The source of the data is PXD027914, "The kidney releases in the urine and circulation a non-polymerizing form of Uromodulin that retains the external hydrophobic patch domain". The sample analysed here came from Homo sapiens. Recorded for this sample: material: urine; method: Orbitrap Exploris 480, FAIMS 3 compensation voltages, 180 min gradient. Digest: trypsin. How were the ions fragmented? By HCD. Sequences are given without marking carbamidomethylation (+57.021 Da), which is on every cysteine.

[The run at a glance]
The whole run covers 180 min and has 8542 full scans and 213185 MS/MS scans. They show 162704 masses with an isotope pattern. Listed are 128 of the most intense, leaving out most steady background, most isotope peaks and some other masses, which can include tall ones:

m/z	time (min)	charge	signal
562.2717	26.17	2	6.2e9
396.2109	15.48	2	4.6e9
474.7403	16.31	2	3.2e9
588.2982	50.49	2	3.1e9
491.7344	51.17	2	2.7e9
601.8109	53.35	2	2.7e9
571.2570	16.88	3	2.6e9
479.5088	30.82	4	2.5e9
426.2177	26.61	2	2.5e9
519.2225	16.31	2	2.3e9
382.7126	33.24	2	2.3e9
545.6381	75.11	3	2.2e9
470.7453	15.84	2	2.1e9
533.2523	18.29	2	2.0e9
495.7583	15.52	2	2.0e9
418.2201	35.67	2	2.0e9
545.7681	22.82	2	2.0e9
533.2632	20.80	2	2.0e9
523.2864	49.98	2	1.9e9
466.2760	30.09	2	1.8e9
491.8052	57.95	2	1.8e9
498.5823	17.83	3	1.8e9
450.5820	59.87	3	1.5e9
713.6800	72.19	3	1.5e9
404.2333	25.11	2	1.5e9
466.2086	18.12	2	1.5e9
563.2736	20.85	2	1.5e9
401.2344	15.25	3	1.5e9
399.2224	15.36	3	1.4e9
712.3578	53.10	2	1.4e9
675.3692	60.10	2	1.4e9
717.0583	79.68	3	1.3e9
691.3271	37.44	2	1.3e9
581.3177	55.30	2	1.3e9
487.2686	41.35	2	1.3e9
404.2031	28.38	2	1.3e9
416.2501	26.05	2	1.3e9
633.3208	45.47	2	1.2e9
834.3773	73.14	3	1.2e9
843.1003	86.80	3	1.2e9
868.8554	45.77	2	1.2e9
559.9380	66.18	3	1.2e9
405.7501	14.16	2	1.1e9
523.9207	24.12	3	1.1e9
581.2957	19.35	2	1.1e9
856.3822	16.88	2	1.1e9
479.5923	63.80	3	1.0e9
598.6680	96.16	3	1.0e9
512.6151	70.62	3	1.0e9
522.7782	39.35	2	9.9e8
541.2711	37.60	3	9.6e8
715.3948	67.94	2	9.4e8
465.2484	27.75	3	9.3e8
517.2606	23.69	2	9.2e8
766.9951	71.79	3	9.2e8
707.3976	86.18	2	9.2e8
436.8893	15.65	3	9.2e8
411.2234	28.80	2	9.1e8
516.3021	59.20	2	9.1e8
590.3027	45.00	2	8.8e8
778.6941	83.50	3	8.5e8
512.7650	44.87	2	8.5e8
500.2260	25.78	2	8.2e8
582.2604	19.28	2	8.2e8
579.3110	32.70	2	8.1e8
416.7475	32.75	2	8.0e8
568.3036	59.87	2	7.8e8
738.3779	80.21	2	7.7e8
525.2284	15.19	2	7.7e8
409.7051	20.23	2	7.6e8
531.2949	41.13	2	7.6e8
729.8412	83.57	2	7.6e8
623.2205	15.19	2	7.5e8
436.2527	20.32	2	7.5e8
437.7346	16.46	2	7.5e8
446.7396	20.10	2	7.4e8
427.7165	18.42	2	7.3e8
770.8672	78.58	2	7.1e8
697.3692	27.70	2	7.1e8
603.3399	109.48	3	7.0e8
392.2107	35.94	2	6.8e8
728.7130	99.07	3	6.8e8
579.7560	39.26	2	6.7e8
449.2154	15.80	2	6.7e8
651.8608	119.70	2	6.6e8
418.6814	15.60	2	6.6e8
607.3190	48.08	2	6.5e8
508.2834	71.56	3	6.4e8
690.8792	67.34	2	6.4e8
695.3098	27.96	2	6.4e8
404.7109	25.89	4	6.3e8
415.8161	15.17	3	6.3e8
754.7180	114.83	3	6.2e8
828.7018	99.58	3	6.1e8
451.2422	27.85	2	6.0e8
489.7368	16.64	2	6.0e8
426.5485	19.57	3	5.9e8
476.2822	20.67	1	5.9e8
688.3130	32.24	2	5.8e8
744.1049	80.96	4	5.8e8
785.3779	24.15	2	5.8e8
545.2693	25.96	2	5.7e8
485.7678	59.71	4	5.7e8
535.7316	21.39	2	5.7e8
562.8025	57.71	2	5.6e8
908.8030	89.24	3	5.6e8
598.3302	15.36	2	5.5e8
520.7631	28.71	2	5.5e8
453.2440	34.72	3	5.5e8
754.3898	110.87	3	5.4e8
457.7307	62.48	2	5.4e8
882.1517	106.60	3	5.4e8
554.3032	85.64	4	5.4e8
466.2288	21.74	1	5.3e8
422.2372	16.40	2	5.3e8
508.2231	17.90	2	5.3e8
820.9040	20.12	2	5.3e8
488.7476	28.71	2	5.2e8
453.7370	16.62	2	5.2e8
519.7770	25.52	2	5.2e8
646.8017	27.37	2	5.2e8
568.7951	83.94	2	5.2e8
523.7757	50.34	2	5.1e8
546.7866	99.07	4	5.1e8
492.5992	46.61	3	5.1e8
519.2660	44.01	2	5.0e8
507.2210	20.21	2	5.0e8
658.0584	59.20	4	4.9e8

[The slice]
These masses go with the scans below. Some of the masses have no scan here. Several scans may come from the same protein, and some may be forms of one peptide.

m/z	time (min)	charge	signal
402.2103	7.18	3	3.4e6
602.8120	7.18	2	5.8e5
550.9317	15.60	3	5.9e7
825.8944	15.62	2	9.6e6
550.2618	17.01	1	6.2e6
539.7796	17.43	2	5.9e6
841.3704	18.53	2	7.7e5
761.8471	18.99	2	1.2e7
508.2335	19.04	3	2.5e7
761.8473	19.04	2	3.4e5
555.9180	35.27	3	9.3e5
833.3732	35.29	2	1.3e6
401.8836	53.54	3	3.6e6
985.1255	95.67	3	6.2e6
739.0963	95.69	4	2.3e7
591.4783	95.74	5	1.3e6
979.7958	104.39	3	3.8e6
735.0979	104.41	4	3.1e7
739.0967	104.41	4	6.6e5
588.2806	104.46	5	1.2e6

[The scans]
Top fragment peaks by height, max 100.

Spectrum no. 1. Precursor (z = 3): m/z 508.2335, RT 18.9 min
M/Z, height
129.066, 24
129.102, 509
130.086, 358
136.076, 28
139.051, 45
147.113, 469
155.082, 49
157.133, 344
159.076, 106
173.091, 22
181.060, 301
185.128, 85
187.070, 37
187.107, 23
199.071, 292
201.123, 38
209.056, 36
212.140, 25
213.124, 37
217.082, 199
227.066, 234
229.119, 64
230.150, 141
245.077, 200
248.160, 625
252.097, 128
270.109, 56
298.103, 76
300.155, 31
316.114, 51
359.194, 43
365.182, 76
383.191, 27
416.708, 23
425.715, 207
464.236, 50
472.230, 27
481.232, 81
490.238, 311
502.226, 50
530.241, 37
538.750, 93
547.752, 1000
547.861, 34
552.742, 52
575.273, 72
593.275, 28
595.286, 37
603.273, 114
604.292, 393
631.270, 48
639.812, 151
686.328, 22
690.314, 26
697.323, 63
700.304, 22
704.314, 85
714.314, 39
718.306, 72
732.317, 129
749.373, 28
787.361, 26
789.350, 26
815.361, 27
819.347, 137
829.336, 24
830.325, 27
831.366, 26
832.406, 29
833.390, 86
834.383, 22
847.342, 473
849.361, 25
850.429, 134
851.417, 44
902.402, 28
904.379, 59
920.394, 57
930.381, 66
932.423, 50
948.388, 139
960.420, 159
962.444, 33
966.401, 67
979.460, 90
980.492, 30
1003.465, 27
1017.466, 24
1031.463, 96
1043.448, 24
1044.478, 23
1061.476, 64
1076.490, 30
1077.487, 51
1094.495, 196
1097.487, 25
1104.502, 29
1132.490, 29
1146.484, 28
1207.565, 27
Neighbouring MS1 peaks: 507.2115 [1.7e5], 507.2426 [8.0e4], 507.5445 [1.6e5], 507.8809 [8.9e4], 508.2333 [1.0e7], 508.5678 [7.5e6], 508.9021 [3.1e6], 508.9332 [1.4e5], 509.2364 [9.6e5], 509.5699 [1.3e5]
Fragment ions: 147.113 (y(1) +K); 248.160 (y(2) +T); 464.236 (y(4) +SE); 593.275 (y(5) +E); 749.373 (y(6) +R); 850.429 (y(7) +T); 425.715 (y(7)++); 979.460 (y(8) +E); 490.238 (y(8)++); 1094.495 (y(9) +N(+0.98)); 547.752 (y(9)++); 1207.565 (y(10) +L); 604.292 (y(10)++); 639.812 (y(11)++ +A); 697.323 (y(12)++ +D); 245.077 (b(2) +ED); 316.114 (b(3) +A); 530.241 (b(9)++); 1146.484 (b(10) +S); 129.102 (y(1)-H2O); 130.086 (y(1)-NH3); 230.150 (y(2)-H2O); 359.194 (y(3)-H2O); 575.273 (y(5)-H2O); 832.406 (y(7)-H2O); 833.390 (y(7)-NH3); 416.708 (y(7)-H2O++); 962.444 (y(8)-NH3); 481.232 (y(8)-H2O++); 1076.490 (y(9)-H2O); 538.750 (y(9)-H2O++); 595.286 (y(10)-H2O++); 227.066 (b(2)-H2O); 298.103 (b(3)-H2O); 217.082 (a(2)); 502.226 (prec-H2O+++); 157.133 (AL-CO internal); 159.076 (DA-CO internal); 185.128 (AL internal); 187.070 (DA internal); 201.123 (LN(+0.98)-CO internal); 229.119 (LN(+0.98) internal); 300.155 (DAL internal)
ID: EDALN(+0.98)ETRESETK
Probability correct: 0.99
Source protein: Clusterin (CLU, P10909)

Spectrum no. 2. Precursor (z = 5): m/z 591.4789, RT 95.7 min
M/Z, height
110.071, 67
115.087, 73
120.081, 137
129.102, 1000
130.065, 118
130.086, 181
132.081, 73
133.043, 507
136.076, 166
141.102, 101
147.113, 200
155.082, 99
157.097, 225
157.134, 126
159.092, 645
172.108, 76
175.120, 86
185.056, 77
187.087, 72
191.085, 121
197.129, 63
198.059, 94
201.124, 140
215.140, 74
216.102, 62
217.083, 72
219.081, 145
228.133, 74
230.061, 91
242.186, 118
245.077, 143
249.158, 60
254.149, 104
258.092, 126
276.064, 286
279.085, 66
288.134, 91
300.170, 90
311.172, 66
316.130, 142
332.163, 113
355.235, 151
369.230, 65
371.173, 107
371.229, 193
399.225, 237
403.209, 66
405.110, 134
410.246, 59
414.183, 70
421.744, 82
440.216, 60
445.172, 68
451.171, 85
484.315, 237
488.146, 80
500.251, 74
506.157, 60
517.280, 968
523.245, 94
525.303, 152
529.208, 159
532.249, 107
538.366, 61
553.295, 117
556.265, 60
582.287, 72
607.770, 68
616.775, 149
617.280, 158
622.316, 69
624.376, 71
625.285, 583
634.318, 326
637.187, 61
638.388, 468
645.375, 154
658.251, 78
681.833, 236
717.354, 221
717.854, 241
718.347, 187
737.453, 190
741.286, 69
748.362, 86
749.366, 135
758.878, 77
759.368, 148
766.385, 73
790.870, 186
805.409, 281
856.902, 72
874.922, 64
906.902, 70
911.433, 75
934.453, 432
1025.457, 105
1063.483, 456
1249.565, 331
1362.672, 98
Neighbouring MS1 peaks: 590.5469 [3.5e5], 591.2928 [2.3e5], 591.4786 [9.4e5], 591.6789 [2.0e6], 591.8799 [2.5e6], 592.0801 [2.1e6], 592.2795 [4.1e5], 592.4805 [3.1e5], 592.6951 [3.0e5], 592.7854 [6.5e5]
Fragment ions: 147.113 (y(1) +K); 517.280 (y(4) +PCL); 645.375 (y(5) +K); 805.409 (y(6) +C); 403.209 (y(6)++); 934.453 (y(7) +E); 1063.483 (y(8) +E); 532.249 (y(8)++); 1249.565 (y(9) +W); 625.285 (y(9)++); 1362.672 (y(10) +L); 681.833 (y(10)++); 717.354 (y(11)++ +A); 790.870 (y(12)++ +M(+15.99)); 906.902 (y(14)++ +TM); 242.186 (b(2) +LK); 371.229 (b(3) +E); 484.315 (b(4) +L); 638.388 (b(6) +PG); 737.453 (b(7) +V); 369.230 (b(7)++); 129.102 (y(1)-H2O); 130.086 (y(1)-NH3); 500.251 (y(4)-NH3); 523.245 (y(8)-H2O++); 616.775 (y(9)-NH3++); 155.082 (PG internal); 157.097 (GV internal); 191.085 (M(+15.99)A-CO internal); 217.083 (N(+0.98)E-CO internal); 219.081 (M(+15.99)A internal); 245.077 (N(+0.98)E internal); 254.149 (PGV internal); 258.092 (PC internal); 276.064 (CN(+0.98) internal); 279.085 (MM(+15.99) internal); 288.134 (WE-CO internal); 300.170 (LW internal); 316.130 (WE internal); 332.163 (M(+15.99)AL internal); 371.173 (PCL internal); 405.110 (CN(+0.98)E internal); 414.183 (PGVC internal); 445.172 (WEE internal); 451.171 (TMM(+15.99)A internal); 506.157 (CN(+0.98)ET internal); 529.208 (PGVCN(+0.98) internal); 658.251 (PGVCN(+0.98)E internal); 133.043 (imm. C(cam)); 159.092 (imm. W); 617.280 (y(9)-NH3++ 13C); 717.854 (y(11)++ 13C)
ID: LKELPGVCN(+0.98)ETMM(+15.99)ALWEECKPCLK
Probability correct: 0.85
Alternative assignments: none of these (prob. 0.15)
Source protein: Clusterin (CLU, P10909)

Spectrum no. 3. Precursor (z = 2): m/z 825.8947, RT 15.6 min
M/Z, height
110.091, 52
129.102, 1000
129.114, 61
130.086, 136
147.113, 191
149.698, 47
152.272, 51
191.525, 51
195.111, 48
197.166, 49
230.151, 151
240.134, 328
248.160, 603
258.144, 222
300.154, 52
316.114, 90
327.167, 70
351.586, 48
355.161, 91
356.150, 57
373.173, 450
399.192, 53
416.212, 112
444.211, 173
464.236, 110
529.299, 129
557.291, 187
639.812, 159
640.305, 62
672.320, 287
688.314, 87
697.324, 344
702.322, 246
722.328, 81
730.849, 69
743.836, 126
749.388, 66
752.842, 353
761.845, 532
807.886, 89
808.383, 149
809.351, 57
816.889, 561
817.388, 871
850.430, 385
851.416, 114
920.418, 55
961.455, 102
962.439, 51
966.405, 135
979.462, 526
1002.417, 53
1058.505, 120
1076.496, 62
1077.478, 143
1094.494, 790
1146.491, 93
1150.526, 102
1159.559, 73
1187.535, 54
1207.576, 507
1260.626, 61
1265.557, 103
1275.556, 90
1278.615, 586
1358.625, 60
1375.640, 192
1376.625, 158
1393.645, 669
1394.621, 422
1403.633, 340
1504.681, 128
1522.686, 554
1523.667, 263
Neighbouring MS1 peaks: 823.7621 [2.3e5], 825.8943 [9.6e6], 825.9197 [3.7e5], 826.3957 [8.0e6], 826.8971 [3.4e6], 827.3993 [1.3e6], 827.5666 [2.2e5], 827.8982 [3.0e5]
Compared with scan 1, this peptide measures about 128.10 Da heavier. Recurring here: that scan's y(4), y(6), y(7), y(8), y(9), y(10), y(11)++ and y(12)++. Shifted by that mass: that scan's b(2) to 373.173 (b(3) here), b(3) to 444.211 (b(4) here).
Fragment ions: 147.113 (y(1) +K); 248.160 (y(2) +T); 464.236 (y(4) +SE); 749.388 (y(6) +RE); 850.430 (y(7) +T); 979.462 (y(8) +E); 1094.494 (y(9) +N(+0.98)); 1207.576 (y(10) +L); 1278.615 (y(11) +A); 639.812 (y(11)++); 1393.645 (y(12) +D); 697.324 (y(12)++); 1522.686 (y(13) +E); 761.845 (y(13)++); 258.144 (b(2) +KE); 373.173 (b(3) +D); 444.211 (b(4) +A); 557.291 (b(5) +L); 672.320 (b(6) +N(+0.98)); 1058.505 (b(9) +ETR); 1187.535 (b(10) +E); 1403.633 (b(12) +SE); 702.322 (b(12)++); 1504.681 (b(13) +T); 752.842 (b(13)++); 129.102 (y(1)-H2O); 130.086 (y(1)-NH3); 961.455 (y(8)-H2O); 962.439 (y(8)-NH3); 1076.496 (y(9)-H2O); 1077.478 (y(9)-NH3); 1260.626 (y(11)-H2O); 1375.640 (y(12)-H2O); 1376.625 (y(12)-NH3); 688.314 (y(12)-H2O++); 240.134 (b(2)-H2O); 355.161 (b(3)-H2O); 356.150 (b(3)-NH3); 743.836 (b(13)-H2O++); 230.151 (a(2)); 416.212 (a(4)); 529.299 (a(5)); 1159.559 (a(10)); 816.889 (prec-H2O++); 817.388 (prec-NH3++); 300.154 (DAL internal); 316.114 (EDA internal); 129.114 (imm. R)
ID: KEDALN(+0.98)ETRESETK
Probability correct: 0.99
Source protein: Clusterin (CLU, P10909)

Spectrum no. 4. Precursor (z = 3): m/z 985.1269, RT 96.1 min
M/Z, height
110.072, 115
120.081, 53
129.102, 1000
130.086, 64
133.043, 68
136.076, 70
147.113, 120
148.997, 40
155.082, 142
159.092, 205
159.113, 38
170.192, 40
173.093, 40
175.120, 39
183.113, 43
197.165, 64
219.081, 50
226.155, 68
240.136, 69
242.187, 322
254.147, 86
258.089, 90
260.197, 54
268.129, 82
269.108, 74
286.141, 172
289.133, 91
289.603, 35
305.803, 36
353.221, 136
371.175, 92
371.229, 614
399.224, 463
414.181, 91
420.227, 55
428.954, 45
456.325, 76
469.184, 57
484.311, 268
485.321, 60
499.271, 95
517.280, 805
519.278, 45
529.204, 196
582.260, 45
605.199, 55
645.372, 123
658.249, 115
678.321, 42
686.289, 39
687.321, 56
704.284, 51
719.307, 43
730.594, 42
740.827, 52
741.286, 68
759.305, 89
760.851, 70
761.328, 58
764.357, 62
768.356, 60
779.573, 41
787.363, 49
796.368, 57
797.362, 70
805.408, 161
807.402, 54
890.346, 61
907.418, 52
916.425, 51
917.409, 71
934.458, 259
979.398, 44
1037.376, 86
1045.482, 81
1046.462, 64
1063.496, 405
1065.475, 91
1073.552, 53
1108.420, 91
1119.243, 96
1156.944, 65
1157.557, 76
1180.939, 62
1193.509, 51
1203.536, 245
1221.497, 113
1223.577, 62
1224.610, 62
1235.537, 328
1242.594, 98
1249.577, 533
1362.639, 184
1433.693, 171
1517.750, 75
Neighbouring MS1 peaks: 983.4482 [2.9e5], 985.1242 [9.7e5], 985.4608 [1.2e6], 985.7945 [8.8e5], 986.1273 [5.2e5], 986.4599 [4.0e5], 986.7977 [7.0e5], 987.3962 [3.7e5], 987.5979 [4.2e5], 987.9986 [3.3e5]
Same neutral mass as scan 2, at another charge and at about the same time. The peaks in common include scan 2's b(4), y(1), y(4), y(5), y(6), y(7), y(8) and y(9).
Fragment ions: 147.113 (y(1) +K); 260.197 (y(2) +L); 420.227 (y(3) +C); 517.280 (y(4) +P); 645.372 (y(5) +K); 805.408 (y(6) +C); 934.458 (y(7) +E); 1063.496 (y(8) +E); 1249.577 (y(9) +W); 1362.639 (y(10) +L); 1433.693 (y(11) +A); 1235.537 (y(20)++); 242.187 (b(2) +LK); 371.229 (b(3) +E); 484.311 (b(4) +L); 1242.594 (b(11)); 687.321 (b(12)++ +M); 760.851 (b(13)++ +M(+15.99)); 796.368 (b(14)++ +A); 129.102 (y(1)-H2O); 130.086 (y(1)-NH3); 499.271 (y(4)-H2O); 916.425 (y(7)-H2O); 917.409 (y(7)-NH3); 1045.482 (y(8)-H2O); 1046.462 (y(8)-NH3); 1203.536 (y(20)-CH4SO++); 353.221 (b(3)-H2O); 1224.610 (b(11)-H2O); 678.321 (b(12)-H2O++); 787.363 (b(14)-H2O++); 155.082 (PG internal); 219.081 (M(+15.99)A internal); 226.155 (KP internal); 258.089 (PC internal); 289.133 (CK internal); 371.175 (PCL internal); 414.181 (PGVC internal); 605.199 (WEEC internal); 658.249 (PGVCN(+0.98)E internal); 133.043 (imm. C(cam)); 159.092 (imm. W)
ID: LKELPGVCN(+0.98)ETMM(+15.99)ALWEECKPCLK
Probability correct: 0.65
Alternative assignments: LKELP(+15.99)GVCN(+0.98)ETMMALWEECKPCLK (prob. 0.15); LKELPGVCN(+0.98)ETM(+15.99)MALWEECKPCLK (prob. 0.15)
The fragments leave the site open.
Source protein: Clusterin (CLU, P10909)

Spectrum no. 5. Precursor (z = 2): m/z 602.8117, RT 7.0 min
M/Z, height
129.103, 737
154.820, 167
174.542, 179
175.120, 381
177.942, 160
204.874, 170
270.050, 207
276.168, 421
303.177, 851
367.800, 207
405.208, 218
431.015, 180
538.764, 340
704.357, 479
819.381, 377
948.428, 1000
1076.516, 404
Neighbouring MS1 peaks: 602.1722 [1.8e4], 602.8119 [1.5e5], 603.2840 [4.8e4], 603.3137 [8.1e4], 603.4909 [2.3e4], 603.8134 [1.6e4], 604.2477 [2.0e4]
Fragment ions: 175.120 (y(1) +R); 276.168 (y(2) +T); 405.208 (y(3) +E); 704.357 (y(6) +ALN(+0.98)); 819.381 (y(7) +D); 948.428 (y(8) +E); 1076.516 (y(9) +K); 538.764 (y(9)++)
ID: KKEDALN(+0.98)ETR
Probability correct: 0.98
Source protein: Clusterin (CLU, P10909)

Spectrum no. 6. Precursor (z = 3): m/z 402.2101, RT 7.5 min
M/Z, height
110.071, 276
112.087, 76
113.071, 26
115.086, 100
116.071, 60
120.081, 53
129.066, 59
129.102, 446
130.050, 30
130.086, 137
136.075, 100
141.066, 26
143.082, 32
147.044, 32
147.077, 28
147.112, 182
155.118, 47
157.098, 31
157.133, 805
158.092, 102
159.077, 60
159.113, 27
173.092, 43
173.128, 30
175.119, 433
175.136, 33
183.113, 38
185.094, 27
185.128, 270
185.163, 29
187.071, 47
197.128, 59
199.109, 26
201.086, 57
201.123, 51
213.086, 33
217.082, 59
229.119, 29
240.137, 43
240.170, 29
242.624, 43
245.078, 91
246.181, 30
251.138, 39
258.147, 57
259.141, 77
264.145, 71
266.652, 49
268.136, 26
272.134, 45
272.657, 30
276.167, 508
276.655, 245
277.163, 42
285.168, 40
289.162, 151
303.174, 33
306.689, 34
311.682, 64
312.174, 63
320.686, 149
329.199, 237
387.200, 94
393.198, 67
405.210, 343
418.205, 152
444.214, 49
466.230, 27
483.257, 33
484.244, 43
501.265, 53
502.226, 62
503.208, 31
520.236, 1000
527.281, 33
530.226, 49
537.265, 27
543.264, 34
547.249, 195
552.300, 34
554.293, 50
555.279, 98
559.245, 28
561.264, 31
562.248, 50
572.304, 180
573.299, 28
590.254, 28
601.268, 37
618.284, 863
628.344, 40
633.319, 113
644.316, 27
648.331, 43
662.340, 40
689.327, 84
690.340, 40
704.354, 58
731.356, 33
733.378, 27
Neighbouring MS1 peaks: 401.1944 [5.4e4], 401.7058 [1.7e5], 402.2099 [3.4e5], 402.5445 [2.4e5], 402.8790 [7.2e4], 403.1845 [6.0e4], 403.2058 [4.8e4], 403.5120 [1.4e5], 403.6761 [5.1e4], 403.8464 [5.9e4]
Same neutral mass as scan 5, in a different charge state. The peaks in common include that scan's y(1), y(2), y(3) and y(6).
Fragment ions: 175.119 (y(1) +R); 276.167 (y(2) +T); 405.210 (y(3) +E); 520.236 (y(4) +N(+0.98)); 633.319 (y(5) +L); 704.354 (y(6) +A); 129.102 (b(2)++ +KK); 501.265 (b(4) +ED); 251.138 (b(4)++); 572.304 (b(5) +A); 158.092 (y(1)-NH3); 259.141 (y(2)-NH3); 387.200 (y(3)-H2O); 502.226 (y(4)-H2O); 503.208 (y(4)-NH3); 240.170 (b(2)-NH3); 483.257 (b(4)-H2O); 484.244 (b(4)-NH3); 242.624 (b(4)-NH3++); 554.293 (b(5)-H2O); 555.279 (b(5)-NH3); 112.087 (imm. R-NH3)
ID: KKEDALN(+0.98)ETR
Probability correct: 0.99
Source protein: Clusterin (CLU, P10909)

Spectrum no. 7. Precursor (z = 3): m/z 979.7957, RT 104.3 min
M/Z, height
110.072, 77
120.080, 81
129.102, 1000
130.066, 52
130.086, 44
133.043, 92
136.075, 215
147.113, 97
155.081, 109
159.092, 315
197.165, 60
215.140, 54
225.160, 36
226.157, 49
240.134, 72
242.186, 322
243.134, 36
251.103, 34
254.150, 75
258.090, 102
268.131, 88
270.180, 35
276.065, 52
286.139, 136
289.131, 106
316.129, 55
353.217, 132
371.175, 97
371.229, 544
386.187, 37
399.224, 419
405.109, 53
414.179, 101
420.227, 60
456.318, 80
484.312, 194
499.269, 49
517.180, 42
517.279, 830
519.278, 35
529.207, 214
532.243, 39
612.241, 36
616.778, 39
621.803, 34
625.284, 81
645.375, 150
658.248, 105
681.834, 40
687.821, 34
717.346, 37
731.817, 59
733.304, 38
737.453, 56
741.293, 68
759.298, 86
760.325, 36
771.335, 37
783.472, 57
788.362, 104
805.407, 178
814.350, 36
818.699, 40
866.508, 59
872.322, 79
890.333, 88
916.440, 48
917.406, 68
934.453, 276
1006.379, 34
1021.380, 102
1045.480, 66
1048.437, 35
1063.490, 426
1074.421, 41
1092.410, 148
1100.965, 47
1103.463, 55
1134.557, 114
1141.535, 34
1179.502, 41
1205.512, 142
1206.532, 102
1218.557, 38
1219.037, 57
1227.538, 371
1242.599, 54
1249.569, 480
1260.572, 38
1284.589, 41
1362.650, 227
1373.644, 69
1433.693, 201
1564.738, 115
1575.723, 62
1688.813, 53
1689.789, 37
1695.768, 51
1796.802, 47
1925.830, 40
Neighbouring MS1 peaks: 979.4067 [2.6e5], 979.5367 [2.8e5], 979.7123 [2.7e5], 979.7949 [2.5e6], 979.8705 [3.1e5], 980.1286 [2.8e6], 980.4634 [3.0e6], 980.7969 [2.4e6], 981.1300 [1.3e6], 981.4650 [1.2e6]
Relative to scan 2, the neutral mass is about 15.99 Da lighter. Shared peaks include scan 2's y(7), y(8), y(8)++, y(9), y(9)++, y(10), y(10)++ and y(11)++.
Fragment ions: 147.113 (y(1) +K); 420.227 (y(3) +CL); 517.279 (y(4) +P); 645.375 (y(5) +K); 805.407 (y(6) +C); 934.453 (y(7) +E); 1063.490 (y(8) +E); 532.243 (y(8)++); 1249.569 (y(9) +W); 625.284 (y(9)++); 1362.650 (y(10) +L); 681.834 (y(10)++); 1433.693 (y(11) +A); 717.346 (y(11)++); 1564.738 (y(12) +M); 1695.768 (y(13) +M); 1796.802 (y(14) +T); 1100.965 (y(17)++ +CN(+0.98)E); 1227.538 (y(20)++ +PGV); 242.186 (b(2) +LK); 371.229 (b(3) +E); 484.312 (b(4) +L); 737.453 (b(7) +PGV); 1242.599 (b(11)); 621.803 (b(11)++); 1373.644 (b(12) +M); 1575.723 (b(14) +MA); 788.362 (b(14)++); 1688.813 (b(15) +L); 129.102 (y(1)-H2O); 130.086 (y(1)-NH3); 499.269 (y(4)-H2O); 916.440 (y(7)-H2O); 1045.480 (y(8)-H2O); 616.778 (y(9)-NH3++); 1219.037 (y(20)-NH3++); 225.160 (b(2)-NH3); 353.217 (b(3)-H2O); 456.318 (a(4)); 155.081 (PG internal); 215.140 (EL-CO internal); 226.157 (KP internal); 243.134 (EL internal); 254.150 (PGV internal); 258.090 (PC internal); 276.065 (CN(+0.98) internal); 289.131 (CK internal); 316.129 (WE internal); 371.175 (PCL internal); 386.187 (CKP internal); 405.109 (CN(+0.98)E internal); 414.179 (PGVC internal); 529.207 (PGVCN(+0.98) internal); 658.248 (PGVCN(+0.98)E internal); 133.043 (imm. C(cam)); 159.092 (imm. W)
ID: LKELPGVCN(+0.98)ETMMALWEECKPCLK
Probability correct: 0.95
Source protein: Clusterin (CLU, P10909)

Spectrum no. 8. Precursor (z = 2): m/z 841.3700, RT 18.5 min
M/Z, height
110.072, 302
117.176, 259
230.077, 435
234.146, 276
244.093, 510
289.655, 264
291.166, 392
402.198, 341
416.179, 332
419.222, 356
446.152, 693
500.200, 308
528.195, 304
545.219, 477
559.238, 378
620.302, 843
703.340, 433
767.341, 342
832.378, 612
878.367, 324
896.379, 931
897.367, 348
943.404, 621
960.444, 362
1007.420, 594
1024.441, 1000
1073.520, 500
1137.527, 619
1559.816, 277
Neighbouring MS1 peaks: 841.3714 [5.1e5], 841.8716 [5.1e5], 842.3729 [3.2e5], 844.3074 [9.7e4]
Fragment ions: 234.146 (y(2) +SK); 291.166 (y(3) +G); 419.222 (y(4) +Q); 620.302 (y(6) +SN); 767.341 (y(7) +M(+15.99)); 896.379 (y(8) +E); 1024.441 (y(9) +Q); 1137.527 (y(10) +L); 416.179 (b(4)); 545.219 (b(5) +E); 402.198 (y(4)-NH3); 703.340 (y(7)-CH4SO); 878.367 (y(8)-H2O); 960.444 (y(9)-CH4SO); 1007.420 (y(9)-NH3); 1073.520 (y(10)-CH4SO); 528.195 (b(5)-NH3); 832.378 (prec-H2O++); 230.077 (DN internal); 244.093 (NE internal); 446.152 (SDNE internal)
ID: VSDNELQEM(+15.99)SNQGSK
Probability correct: 0.99
Source protein: Clusterin (CLU, P10909)

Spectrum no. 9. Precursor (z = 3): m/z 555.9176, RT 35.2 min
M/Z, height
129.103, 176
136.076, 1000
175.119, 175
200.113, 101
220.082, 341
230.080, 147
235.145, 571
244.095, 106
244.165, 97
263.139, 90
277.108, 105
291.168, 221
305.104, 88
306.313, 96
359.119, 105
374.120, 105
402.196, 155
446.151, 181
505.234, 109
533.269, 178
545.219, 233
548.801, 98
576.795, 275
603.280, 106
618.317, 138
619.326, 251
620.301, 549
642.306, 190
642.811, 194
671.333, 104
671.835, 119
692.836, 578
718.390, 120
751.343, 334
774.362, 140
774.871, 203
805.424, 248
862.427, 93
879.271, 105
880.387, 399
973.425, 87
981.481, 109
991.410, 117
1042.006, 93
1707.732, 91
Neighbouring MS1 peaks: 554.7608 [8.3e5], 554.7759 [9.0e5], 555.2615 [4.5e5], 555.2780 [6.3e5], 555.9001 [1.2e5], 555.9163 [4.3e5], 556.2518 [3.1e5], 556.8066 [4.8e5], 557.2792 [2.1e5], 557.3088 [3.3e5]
Compared with scan 8, this peptide measures about 15.99 Da lighter. Shared peaks include scan 8's b(5), y(3) and y(6). Moved by the same mass: that scan's y(7) to 751.343, y(8) to 880.387.
Fragment ions: 291.168 (y(3) +GSK); 533.269 (y(5) +NQ); 620.301 (y(6) +S); 751.343 (y(7) +M); 880.387 (y(8) +E); 545.219 (b(5)); 129.103 (y(1)-H2O); 402.196 (y(4)-NH3); 603.280 (y(6)-NH3); 991.410 (y(9)-NH3); 359.119 (DNE internal); 446.151 (SDNE internal)
ID: VSDNELQEMSNQGSK
Probability correct: 0.90
Source protein: Clusterin (CLU, P10909)

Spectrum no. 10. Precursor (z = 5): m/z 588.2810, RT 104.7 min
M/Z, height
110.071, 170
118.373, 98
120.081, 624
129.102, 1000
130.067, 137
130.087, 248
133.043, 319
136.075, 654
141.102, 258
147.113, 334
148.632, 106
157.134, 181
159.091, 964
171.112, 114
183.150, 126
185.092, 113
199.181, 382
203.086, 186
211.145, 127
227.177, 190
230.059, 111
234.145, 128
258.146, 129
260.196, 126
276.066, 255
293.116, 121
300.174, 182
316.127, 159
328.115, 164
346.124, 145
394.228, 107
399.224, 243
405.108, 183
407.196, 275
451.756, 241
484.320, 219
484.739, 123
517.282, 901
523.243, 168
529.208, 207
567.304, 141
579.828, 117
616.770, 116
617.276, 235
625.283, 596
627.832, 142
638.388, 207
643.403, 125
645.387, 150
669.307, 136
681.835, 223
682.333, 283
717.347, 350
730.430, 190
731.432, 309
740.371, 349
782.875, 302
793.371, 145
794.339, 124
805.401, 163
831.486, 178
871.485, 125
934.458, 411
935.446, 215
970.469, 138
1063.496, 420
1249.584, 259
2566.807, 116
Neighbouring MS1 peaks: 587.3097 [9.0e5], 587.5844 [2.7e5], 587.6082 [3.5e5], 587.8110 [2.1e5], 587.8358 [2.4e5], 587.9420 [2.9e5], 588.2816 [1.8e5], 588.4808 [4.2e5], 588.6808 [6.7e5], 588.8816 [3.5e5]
Same neutral mass as scan 7, at another charge and at about the same time. The peaks in common include that scan's y(5), y(6), y(7), y(8), y(9), y(9)++, y(10)++ and y(11)++.
Fragment ions: 147.113 (y(1) +K); 260.196 (y(2) +L); 517.282 (y(4) +PC); 645.387 (y(5) +K); 805.401 (y(6) +C); 934.458 (y(7) +E); 1063.496 (y(8) +E); 1249.584 (y(9) +W); 625.283 (y(9)++); 681.835 (y(10)++ +L); 717.347 (y(11)++ +A); 782.875 (y(12)++ +M); 484.320 (b(4)); 638.388 (b(6) +PG); 129.102 (y(1)-H2O); 130.087 (y(1)-NH3); 523.243 (y(8)-H2O++); 616.770 (y(9)-NH3++); 234.145 (b(4)-NH3++); 328.115 (N(+0.98)ET-H2O internal); 346.124 (N(+0.98)ET internal); 405.108 (CN(+0.98)E internal); 529.208 (PGVCN(+0.98) internal); 133.043 (imm. C(cam)); 159.091 (imm. W); 682.333 (y(10)++ 13C)
ID: LKELPGVCN(+0.98)ETMMALWEECKPCLK
Probability correct: 0.50
Alternative assignments: LKELPGVCNETMMALWEECKPCLK selected as M+1 (prob. 0.35)
A deamidated peptide is hard to tell from a heavier isotope of the unmodified one.
Source protein: Clusterin (CLU, P10909)

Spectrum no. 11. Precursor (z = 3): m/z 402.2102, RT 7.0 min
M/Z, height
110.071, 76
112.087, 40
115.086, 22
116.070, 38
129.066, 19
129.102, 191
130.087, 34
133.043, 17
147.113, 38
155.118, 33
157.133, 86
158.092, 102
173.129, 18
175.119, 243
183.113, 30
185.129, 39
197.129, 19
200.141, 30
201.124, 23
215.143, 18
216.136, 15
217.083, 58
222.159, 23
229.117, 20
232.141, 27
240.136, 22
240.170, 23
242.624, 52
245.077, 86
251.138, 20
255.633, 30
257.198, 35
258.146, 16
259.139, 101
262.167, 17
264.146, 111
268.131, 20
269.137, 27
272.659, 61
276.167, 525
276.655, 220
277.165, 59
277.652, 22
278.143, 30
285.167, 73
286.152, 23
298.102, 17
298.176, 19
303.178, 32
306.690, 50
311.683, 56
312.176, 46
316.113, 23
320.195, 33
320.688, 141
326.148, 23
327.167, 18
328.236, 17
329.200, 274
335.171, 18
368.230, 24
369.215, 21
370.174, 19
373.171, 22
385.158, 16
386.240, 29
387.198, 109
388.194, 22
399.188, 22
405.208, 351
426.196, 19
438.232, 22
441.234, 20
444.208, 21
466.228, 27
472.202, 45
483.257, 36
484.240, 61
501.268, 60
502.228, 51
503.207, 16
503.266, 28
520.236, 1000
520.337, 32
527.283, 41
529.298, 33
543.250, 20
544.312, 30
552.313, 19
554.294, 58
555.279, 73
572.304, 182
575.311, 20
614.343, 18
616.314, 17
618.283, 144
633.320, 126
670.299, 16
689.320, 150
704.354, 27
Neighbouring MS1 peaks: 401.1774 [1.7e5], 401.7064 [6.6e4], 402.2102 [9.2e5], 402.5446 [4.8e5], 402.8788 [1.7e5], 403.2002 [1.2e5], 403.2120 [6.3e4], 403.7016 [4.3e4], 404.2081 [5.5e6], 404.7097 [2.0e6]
Same neutral mass as scan 5, at another charge and at about the same time. Recurring here: that scan's y(1), y(2), y(3) and y(6).
Fragment ions: 175.119 (y(1) +R); 276.167 (y(2) +T); 405.208 (y(3) +E); 520.236 (y(4) +N(+0.98)); 633.320 (y(5) +L); 704.354 (y(6) +A); 257.198 (b(2) +KK); 129.102 (b(2)++); 386.240 (b(3) +E); 501.268 (b(4) +D); 251.138 (b(4)++); 572.304 (b(5) +A); 158.092 (y(1)-NH3); 259.139 (y(2)-NH3); 387.198 (y(3)-H2O); 502.228 (y(4)-H2O); 503.207 (y(4)-NH3); 240.170 (b(2)-NH3); 368.230 (b(3)-H2O); 369.215 (b(3)-NH3); 483.257 (b(4)-H2O); 484.240 (b(4)-NH3); 242.624 (b(4)-NH3++); 554.294 (b(5)-H2O); 555.279 (b(5)-NH3); 277.652 (b(5)-H2O++); 278.143 (b(5)-NH3++); 544.312 (a(5)); 157.133 (AL-CO internal); 185.129 (AL internal); 201.124 (LN(+0.98)-CO internal); 217.083 (ED-CO internal); 229.117 (LN(+0.98) internal); 240.136 (KE-H2O internal); 245.077 (ED internal); 258.146 (KE internal); 298.102 (EDA-H2O internal); 316.113 (EDA internal); 373.171 (KED internal); 444.208 (KEDA internal); 112.087 (imm. R-NH3)
ID: KKEDALN(+0.98)ETR
Probability correct: 0.99
Source protein: Clusterin (CLU, P10909)

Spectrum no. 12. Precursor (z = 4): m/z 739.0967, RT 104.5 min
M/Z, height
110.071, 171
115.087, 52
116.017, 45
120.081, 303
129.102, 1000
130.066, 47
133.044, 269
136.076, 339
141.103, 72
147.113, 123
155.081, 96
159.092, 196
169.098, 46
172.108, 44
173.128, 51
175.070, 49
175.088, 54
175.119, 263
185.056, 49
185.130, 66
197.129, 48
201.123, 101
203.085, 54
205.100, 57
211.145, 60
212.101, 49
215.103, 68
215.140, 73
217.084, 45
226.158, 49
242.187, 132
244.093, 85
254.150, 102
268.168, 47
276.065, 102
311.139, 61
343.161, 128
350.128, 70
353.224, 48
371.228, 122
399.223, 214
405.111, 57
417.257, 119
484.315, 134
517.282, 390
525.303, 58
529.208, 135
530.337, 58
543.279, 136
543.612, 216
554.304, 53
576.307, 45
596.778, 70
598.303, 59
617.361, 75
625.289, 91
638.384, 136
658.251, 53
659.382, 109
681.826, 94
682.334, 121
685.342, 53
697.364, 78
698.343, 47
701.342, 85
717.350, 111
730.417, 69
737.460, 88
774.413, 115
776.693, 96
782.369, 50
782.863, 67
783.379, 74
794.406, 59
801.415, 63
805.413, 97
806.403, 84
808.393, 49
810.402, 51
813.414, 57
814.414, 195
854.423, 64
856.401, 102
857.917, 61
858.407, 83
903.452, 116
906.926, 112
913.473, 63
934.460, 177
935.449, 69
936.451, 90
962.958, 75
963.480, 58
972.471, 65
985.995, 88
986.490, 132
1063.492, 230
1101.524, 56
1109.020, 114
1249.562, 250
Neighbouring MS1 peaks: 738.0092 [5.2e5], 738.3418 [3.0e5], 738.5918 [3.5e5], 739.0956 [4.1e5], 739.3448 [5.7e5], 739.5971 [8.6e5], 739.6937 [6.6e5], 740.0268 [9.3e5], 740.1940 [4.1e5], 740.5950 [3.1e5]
The same neutral mass as scan 2, in a different charge state, but 9 min later. A modification may sit on another residue here, which would move the fragments between the two sites. The peaks in common include scan 2's y(4), y(6), y(7), y(8), y(9), y(9)++, y(10)++ and y(11)++.
Fragment ions: 147.113 (y(1) +K); 517.282 (y(4) +PCL); 805.413 (y(6) +CK); 934.460 (y(7) +E); 1063.492 (y(8) +E); 1249.562 (y(9) +W); 625.289 (y(9)++); 681.826 (y(10)++ +L); 717.350 (y(11)++ +A); 782.863 (y(12)++ +M); 856.401 (y(13)++ +M(+15.99)); 906.926 (y(14)++ +T); 242.187 (b(2) +LK); 371.228 (b(3) +E); 484.315 (b(4) +L); 638.384 (b(6) +PG); 737.460 (b(7) +V); 129.102 (y(1)-H2O); 353.224 (b(3)-H2O); 254.150 (PGV internal); 268.168 (LPG internal); 405.111 (CN(+0.98)E internal); 529.208 (PGVCN(+0.98) internal); 658.251 (PGVCN(+0.98)E internal); 133.044 (imm. C(cam)); 159.092 (imm. W); 682.334 (y(10)++ 13C)
ID: LKELPGVCN(+0.98)ETM(+15.99)MALWEECKPCLK
Probability correct: 0.85
Alternative assignments: none of these (prob. 0.15)
Source protein: Clusterin (CLU, P10909)

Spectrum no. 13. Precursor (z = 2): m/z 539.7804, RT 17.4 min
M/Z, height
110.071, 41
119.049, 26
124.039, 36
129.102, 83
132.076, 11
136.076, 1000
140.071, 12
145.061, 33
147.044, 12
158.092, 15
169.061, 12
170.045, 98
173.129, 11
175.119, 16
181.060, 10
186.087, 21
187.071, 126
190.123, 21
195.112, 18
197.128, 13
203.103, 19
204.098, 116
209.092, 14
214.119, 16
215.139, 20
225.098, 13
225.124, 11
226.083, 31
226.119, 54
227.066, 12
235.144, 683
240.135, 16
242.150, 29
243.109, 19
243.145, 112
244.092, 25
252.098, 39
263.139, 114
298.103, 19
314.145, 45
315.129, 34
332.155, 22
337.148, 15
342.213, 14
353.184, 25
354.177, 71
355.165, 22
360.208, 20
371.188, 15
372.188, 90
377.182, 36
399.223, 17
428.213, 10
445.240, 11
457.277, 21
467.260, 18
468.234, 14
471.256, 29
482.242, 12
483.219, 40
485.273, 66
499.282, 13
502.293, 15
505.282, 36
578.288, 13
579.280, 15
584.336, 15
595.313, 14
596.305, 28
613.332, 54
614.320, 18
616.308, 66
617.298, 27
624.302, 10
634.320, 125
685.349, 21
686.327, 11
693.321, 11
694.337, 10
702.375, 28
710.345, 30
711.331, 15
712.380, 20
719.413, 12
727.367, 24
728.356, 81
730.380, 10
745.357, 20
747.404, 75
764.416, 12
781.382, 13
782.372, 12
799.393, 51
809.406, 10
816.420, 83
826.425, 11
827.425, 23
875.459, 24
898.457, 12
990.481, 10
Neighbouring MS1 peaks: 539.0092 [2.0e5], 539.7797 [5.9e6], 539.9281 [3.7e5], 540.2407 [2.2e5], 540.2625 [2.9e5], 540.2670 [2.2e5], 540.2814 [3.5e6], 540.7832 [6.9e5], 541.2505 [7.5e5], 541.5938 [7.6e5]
Fragment ions: 204.098 (y(2) +NA); 332.155 (y(3) +Q); 445.240 (y(4) +I); 702.375 (y(6) +KE); 816.420 (y(7) +N); 263.139 (b(2) +YV); 377.182 (b(3) +N); 505.282 (b(4) +K); 634.320 (b(5) +E); 747.404 (b(6) +I); 875.459 (b(7) +Q); 186.087 (y(2)-H2O); 187.071 (y(2)-NH3); 314.145 (y(3)-H2O); 315.129 (y(3)-NH3); 428.213 (y(4)-NH3); 685.349 (y(6)-NH3); 799.393 (y(7)-NH3); 898.457 (y(8)-NH3); 616.308 (b(5)-H2O); 617.298 (b(5)-NH3); 730.380 (b(6)-NH3); 235.144 (a(2)); 719.413 (a(6)); 214.119 (VN internal); 242.150 (IQ internal); 243.109 (QN internal); 243.145 (NK internal); 342.213 (VNK internal); 354.177 (NKE-H2O internal); 372.188 (NKE internal); 471.256 (VNKE internal); 485.273 (NKEI internal); 136.076 (imm. Y)
ID: YVNKEIQNA
Probability correct: 0.99
Source protein: Clusterin (CLU, P10909)

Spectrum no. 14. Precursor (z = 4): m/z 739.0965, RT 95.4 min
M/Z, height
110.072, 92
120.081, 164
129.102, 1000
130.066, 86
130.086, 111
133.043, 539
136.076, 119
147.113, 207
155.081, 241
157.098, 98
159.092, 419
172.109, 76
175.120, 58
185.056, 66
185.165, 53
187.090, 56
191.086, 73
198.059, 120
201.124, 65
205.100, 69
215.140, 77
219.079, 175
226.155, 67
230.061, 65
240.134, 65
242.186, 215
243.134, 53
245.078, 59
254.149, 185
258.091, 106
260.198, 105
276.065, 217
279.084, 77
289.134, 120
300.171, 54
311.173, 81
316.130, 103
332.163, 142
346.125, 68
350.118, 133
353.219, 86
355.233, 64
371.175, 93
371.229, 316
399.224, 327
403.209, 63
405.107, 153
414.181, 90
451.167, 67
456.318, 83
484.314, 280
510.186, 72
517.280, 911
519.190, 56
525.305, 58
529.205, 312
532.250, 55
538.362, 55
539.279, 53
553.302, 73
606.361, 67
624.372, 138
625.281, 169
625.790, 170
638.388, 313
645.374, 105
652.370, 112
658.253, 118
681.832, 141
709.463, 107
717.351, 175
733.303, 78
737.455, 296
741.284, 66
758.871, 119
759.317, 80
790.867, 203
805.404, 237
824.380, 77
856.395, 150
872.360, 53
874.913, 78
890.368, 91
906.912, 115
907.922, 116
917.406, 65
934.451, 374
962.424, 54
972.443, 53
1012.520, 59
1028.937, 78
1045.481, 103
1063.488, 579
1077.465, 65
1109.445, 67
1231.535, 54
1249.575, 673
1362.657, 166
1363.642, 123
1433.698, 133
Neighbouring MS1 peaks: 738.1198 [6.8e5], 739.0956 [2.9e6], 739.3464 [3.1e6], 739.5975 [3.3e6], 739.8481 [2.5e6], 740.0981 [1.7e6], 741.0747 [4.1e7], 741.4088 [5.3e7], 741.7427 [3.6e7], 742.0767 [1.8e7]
Same precursor as scan 12, but 9 min earlier. A modification may sit on another residue here, which would move the fragments between the two sites. The peaks in common include that scan's y(7), y(8), y(9), y(9)++, y(10)++, y(11)++, y(13)++ and y(14)++.
Fragment ions: 147.113 (y(1) +K); 260.198 (y(2) +L); 517.280 (y(4) +PC); 645.374 (y(5) +K); 805.404 (y(6) +C); 403.209 (y(6)++); 934.451 (y(7) +E); 1063.488 (y(8) +E); 532.250 (y(8)++); 1249.575 (y(9) +W); 625.281 (y(9)++); 1362.657 (y(10) +L); 681.832 (y(10)++); 1433.698 (y(11) +A); 717.351 (y(11)++); 790.867 (y(12)++ +M(+15.99)); 856.395 (y(13)++ +M); 906.912 (y(14)++ +T); 1028.937 (y(16)++ +N(+0.98)E); 242.186 (b(2) +LK); 371.229 (b(3) +E); 484.314 (b(4) +L); 638.388 (b(6) +PG); 737.455 (b(7) +V); 1012.520 (b(9) +CN(+0.98)); 129.102 (y(1)-H2O); 130.086 (y(1)-NH3); 1045.481 (y(8)-H2O); 758.871 (y(12)-CH4SO++); 874.913 (y(14)-CH4SO++); 962.424 (y(15)-H2O++); 353.219 (b(3)-H2O); 456.318 (a(4)); 709.463 (a(7)); 155.081 (PG internal); 157.098 (GV internal); 191.086 (M(+15.99)A-CO internal); 215.140 (EL-CO internal); 219.079 (M(+15.99)A internal); 226.155 (KP internal); 243.134 (EL internal); 245.078 (N(+0.98)E internal); 254.149 (PGV internal); 258.091 (PC internal); 276.065 (CN(+0.98) internal); 279.084 (MM(+15.99) internal); 289.134 (CK internal); 300.171 (LW internal); 316.130 (WE internal); 332.163 (M(+15.99)AL internal); 346.125 (N(+0.98)ET internal); 350.118 (MM(+15.99)A internal); 371.175 (PCL internal); 405.107 (CN(+0.98)E internal); 414.181 (PGVC internal); 451.167 (TMM(+15.99)A internal); 529.205 (PGVCN(+0.98) internal); 658.253 (PGVCN(+0.98)E internal); 133.043 (imm. C(cam)); 159.092 (imm. W)
ID: LKELPGVCN(+0.98)ETMM(+15.99)ALWEECKPCLK
Probability correct: 0.95
Alternative assignments: LKELPGVCN(+0.98)ETM(+15.99)MALWEECKPCLK (prob. 0.05)
The fragments leave the site open.
Source protein: Clusterin (CLU, P10909)

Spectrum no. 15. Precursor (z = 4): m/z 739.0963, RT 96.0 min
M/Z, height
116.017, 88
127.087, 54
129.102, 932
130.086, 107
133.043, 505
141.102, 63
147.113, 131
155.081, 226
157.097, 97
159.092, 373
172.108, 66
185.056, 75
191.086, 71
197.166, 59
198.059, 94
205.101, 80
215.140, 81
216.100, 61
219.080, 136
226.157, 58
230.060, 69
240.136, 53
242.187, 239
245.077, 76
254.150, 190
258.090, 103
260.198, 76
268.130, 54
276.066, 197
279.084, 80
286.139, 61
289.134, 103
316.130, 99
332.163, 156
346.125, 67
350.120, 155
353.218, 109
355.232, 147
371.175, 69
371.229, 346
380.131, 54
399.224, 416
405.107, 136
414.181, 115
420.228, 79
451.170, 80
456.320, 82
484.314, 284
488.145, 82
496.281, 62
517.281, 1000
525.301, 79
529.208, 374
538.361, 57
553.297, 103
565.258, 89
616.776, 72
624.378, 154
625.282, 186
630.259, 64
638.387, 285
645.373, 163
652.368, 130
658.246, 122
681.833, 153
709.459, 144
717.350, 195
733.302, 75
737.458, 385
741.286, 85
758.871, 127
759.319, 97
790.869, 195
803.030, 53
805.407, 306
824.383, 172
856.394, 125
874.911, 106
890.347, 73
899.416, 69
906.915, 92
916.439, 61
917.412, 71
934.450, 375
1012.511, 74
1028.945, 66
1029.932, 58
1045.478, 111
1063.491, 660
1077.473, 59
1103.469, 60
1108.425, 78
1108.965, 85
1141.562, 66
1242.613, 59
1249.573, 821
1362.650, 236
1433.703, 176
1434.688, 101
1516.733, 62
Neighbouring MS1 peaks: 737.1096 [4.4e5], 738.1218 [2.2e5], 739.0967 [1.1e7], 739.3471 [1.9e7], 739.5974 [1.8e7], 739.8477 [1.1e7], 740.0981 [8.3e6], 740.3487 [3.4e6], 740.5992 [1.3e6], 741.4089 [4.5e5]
The same precursor as scan 14. Recurring here: scan 14's y(10), y(10)++, y(11), y(11)++, y(12)++, y(13)++, y(14)++ and y(16)++.
Fragment ions: 147.113 (y(1) +K); 260.198 (y(2) +L); 420.228 (y(3) +C); 517.281 (y(4) +P); 645.373 (y(5) +K); 805.407 (y(6) +C); 934.450 (y(7) +E); 1063.491 (y(8) +E); 1249.573 (y(9) +W); 625.282 (y(9)++); 1362.650 (y(10) +L); 681.833 (y(10)++); 1433.703 (y(11) +A); 717.350 (y(11)++); 790.869 (y(12)++ +M(+15.99)); 856.394 (y(13)++ +M); 906.915 (y(14)++ +T); 1028.945 (y(16)++ +N(+0.98)E); 1108.965 (y(17)++ +C); 242.187 (b(2) +LK); 371.229 (b(3) +E); 484.314 (b(4) +L); 638.387 (b(6) +PG); 737.458 (b(7) +V); 1012.511 (b(9) +CN(+0.98)); 1141.562 (b(10) +E); 1242.613 (b(11) +T); 129.102 (y(1)-H2O); 130.086 (y(1)-NH3); 916.439 (y(7)-H2O); 917.412 (y(7)-NH3); 1045.478 (y(8)-H2O); 616.776 (y(9)-NH3++); 1516.733 (y(12)-CH4SO); 758.871 (y(12)-CH4SO++); 874.911 (y(14)-CH4SO++); 353.218 (b(3)-H2O); 456.320 (a(4)); 709.459 (a(7)); 127.087 (PG-CO internal); 155.081 (PG internal); 157.097 (GV internal); 191.086 (M(+15.99)A-CO internal); 219.080 (M(+15.99)A internal); 226.157 (KP internal); 245.077 (N(+0.98)E internal); 254.150 (PGV internal); 258.090 (PC internal); 276.066 (CN(+0.98) internal); 279.084 (MM(+15.99) internal); 289.134 (CK internal); 316.130 (WE internal); 332.163 (M(+15.99)AL internal); 346.125 (N(+0.98)ET internal); 350.120 (MM(+15.99)A internal); 371.175 (PCL internal); 380.131 (TMM(+15.99) internal); 405.107 (CN(+0.98)E internal); 414.181 (PGVC internal); 451.170 (TMM(+15.99)A internal); 529.208 (PGVCN(+0.98) internal); 658.246 (PGVCN(+0.98)E internal); 133.043 (imm. C(cam)); 159.092 (imm. W)
ID: LKELPGVCN(+0.98)ETMM(+15.99)ALWEECKPCLK
Probability correct: 0.95
Source protein: Clusterin (CLU, P10909)

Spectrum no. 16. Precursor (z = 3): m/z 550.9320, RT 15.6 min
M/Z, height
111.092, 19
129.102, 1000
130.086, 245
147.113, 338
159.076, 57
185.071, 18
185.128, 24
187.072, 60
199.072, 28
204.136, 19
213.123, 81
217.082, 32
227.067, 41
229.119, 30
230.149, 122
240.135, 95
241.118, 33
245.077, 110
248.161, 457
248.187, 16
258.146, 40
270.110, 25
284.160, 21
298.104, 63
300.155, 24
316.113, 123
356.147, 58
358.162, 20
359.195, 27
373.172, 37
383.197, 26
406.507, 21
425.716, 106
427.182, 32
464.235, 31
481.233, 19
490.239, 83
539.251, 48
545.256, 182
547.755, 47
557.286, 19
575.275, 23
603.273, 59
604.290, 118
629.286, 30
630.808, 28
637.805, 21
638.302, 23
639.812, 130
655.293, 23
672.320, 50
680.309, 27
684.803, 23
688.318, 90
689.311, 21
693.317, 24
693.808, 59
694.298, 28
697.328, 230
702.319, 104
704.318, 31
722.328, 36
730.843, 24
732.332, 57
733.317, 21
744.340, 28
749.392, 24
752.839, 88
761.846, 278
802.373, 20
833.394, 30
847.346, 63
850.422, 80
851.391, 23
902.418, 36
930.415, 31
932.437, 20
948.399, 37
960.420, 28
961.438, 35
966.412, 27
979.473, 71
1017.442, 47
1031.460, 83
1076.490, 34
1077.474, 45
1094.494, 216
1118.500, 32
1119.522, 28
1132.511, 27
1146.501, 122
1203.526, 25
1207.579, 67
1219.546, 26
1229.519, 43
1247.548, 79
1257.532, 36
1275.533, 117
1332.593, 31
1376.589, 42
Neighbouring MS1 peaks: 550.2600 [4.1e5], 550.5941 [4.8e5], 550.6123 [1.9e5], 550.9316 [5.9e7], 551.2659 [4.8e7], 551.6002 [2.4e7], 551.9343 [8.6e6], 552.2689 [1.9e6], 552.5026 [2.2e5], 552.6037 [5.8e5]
The same neutral mass as scan 3, at another charge and at about the same time. Shared peaks include that scan's y(4), y(7), y(8), y(9), y(10), y(11)++, y(12)++ and y(13)++.
Fragment ions: 147.113 (y(1) +K); 248.161 (y(2) +T); 464.235 (y(4) +SE); 850.422 (y(7) +TRE); 425.716 (y(7)++); 979.473 (y(8) +E); 490.239 (y(8)++); 1094.494 (y(9) +N(+0.98)); 547.755 (y(9)++); 1207.579 (y(10) +L); 604.290 (y(10)++); 639.812 (y(11)++ +A); 697.328 (y(12)++ +D); 761.846 (y(13)++ +E); 258.146 (b(2) +KE); 373.172 (b(3) +D); 557.286 (b(5) +AL); 672.320 (b(6) +N(+0.98)); 902.418 (b(8) +ET); 637.805 (b(11)++ +RES); 702.319 (b(12)++ +E); 752.839 (b(13)++ +T); 129.102 (y(1)-H2O); 130.086 (y(1)-NH3); 359.195 (y(3)-H2O); 575.275 (y(5)-H2O); 833.394 (y(7)-NH3); 481.233 (y(8)-H2O++); 1076.490 (y(9)-H2O); 1077.474 (y(9)-NH3); 630.808 (y(11)-H2O++); 688.318 (y(12)-H2O++); 240.135 (b(2)-H2O); 241.118 (b(2)-NH3); 356.147 (b(3)-NH3); 427.182 (b(4)-NH3); 655.293 (b(6)-NH3); 629.286 (b(11)-NH3++); 693.317 (b(12)-H2O++); 693.808 (b(12)-NH3++); 230.149 (a(2)); 545.256 (prec-NH3+++); 159.076 (DA-CO internal); 185.128 (AL internal); 187.072 (DA internal); 199.072 (ES-H2O internal); 217.082 (ES internal); 227.067 (ED-H2O internal); 229.119 (LN(+0.98) internal); 245.077 (ED internal); 298.104 (EDA-H2O internal); 300.155 (DAL internal); 316.113 (EDA internal); 358.162 (LN(+0.98)E internal); 638.302 (b(11)++ 13C)
ID: KEDALN(+0.98)ETRESETK
Probability correct: 0.99
Source protein: Clusterin (CLU, P10909)

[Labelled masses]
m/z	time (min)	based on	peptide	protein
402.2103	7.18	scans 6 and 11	KKEDALN(+0.98)ETR	CLU
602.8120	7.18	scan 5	KKEDALN(+0.98)ETR	CLU
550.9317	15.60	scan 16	KEDALN(+0.98)ETRESETK	CLU
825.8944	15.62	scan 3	KEDALN(+0.98)ETRESETK	CLU
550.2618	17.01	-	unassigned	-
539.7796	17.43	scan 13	YVNKEIQNA	CLU
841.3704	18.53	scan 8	VSDNELQEM(+15.99)SNQGSK	CLU
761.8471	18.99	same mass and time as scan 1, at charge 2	EDALN(+0.98)ETRESETK	CLU
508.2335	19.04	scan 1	EDALN(+0.98)ETRESETK	CLU
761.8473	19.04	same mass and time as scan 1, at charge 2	EDALN(+0.98)ETRESETK	CLU
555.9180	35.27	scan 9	VSDNELQEMSNQGSK	CLU
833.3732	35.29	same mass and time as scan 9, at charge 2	VSDNELQEMSNQGSK	CLU
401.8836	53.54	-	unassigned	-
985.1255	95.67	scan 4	LKELPGVCN(+0.98)ETMM(+15.99)ALWEECKPCLK (site uncertain)	CLU
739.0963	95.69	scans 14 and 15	LKELPGVCN(+0.98)ETMM(+15.99)ALWEECKPCLK	CLU
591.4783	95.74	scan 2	LKELPGVCN(+0.98)ETMM(+15.99)ALWEECKPCLK	CLU
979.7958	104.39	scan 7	LKELPGVCN(+0.98)ETMMALWEECKPCLK	CLU
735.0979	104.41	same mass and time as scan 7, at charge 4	LKELPGVCN(+0.98)ETMMALWEECKPCLK	CLU
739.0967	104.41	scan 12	LKELPGVCN(+0.98)ETM(+15.99)MALWEECKPCLK	CLU
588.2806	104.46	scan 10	LKELPGVCN(+0.98)ETMMALWEECKPCLK (uncertain)	CLU

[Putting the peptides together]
- Scans 1, 2, 3, 4, 5, 6, 7, 8, 9, 10, 11, 12, 13, 14, 15 and 16: 6 peptides of Clusterin (CLU, P10909). These scans cover residues 26-49 and 80-118 of its 449 residues.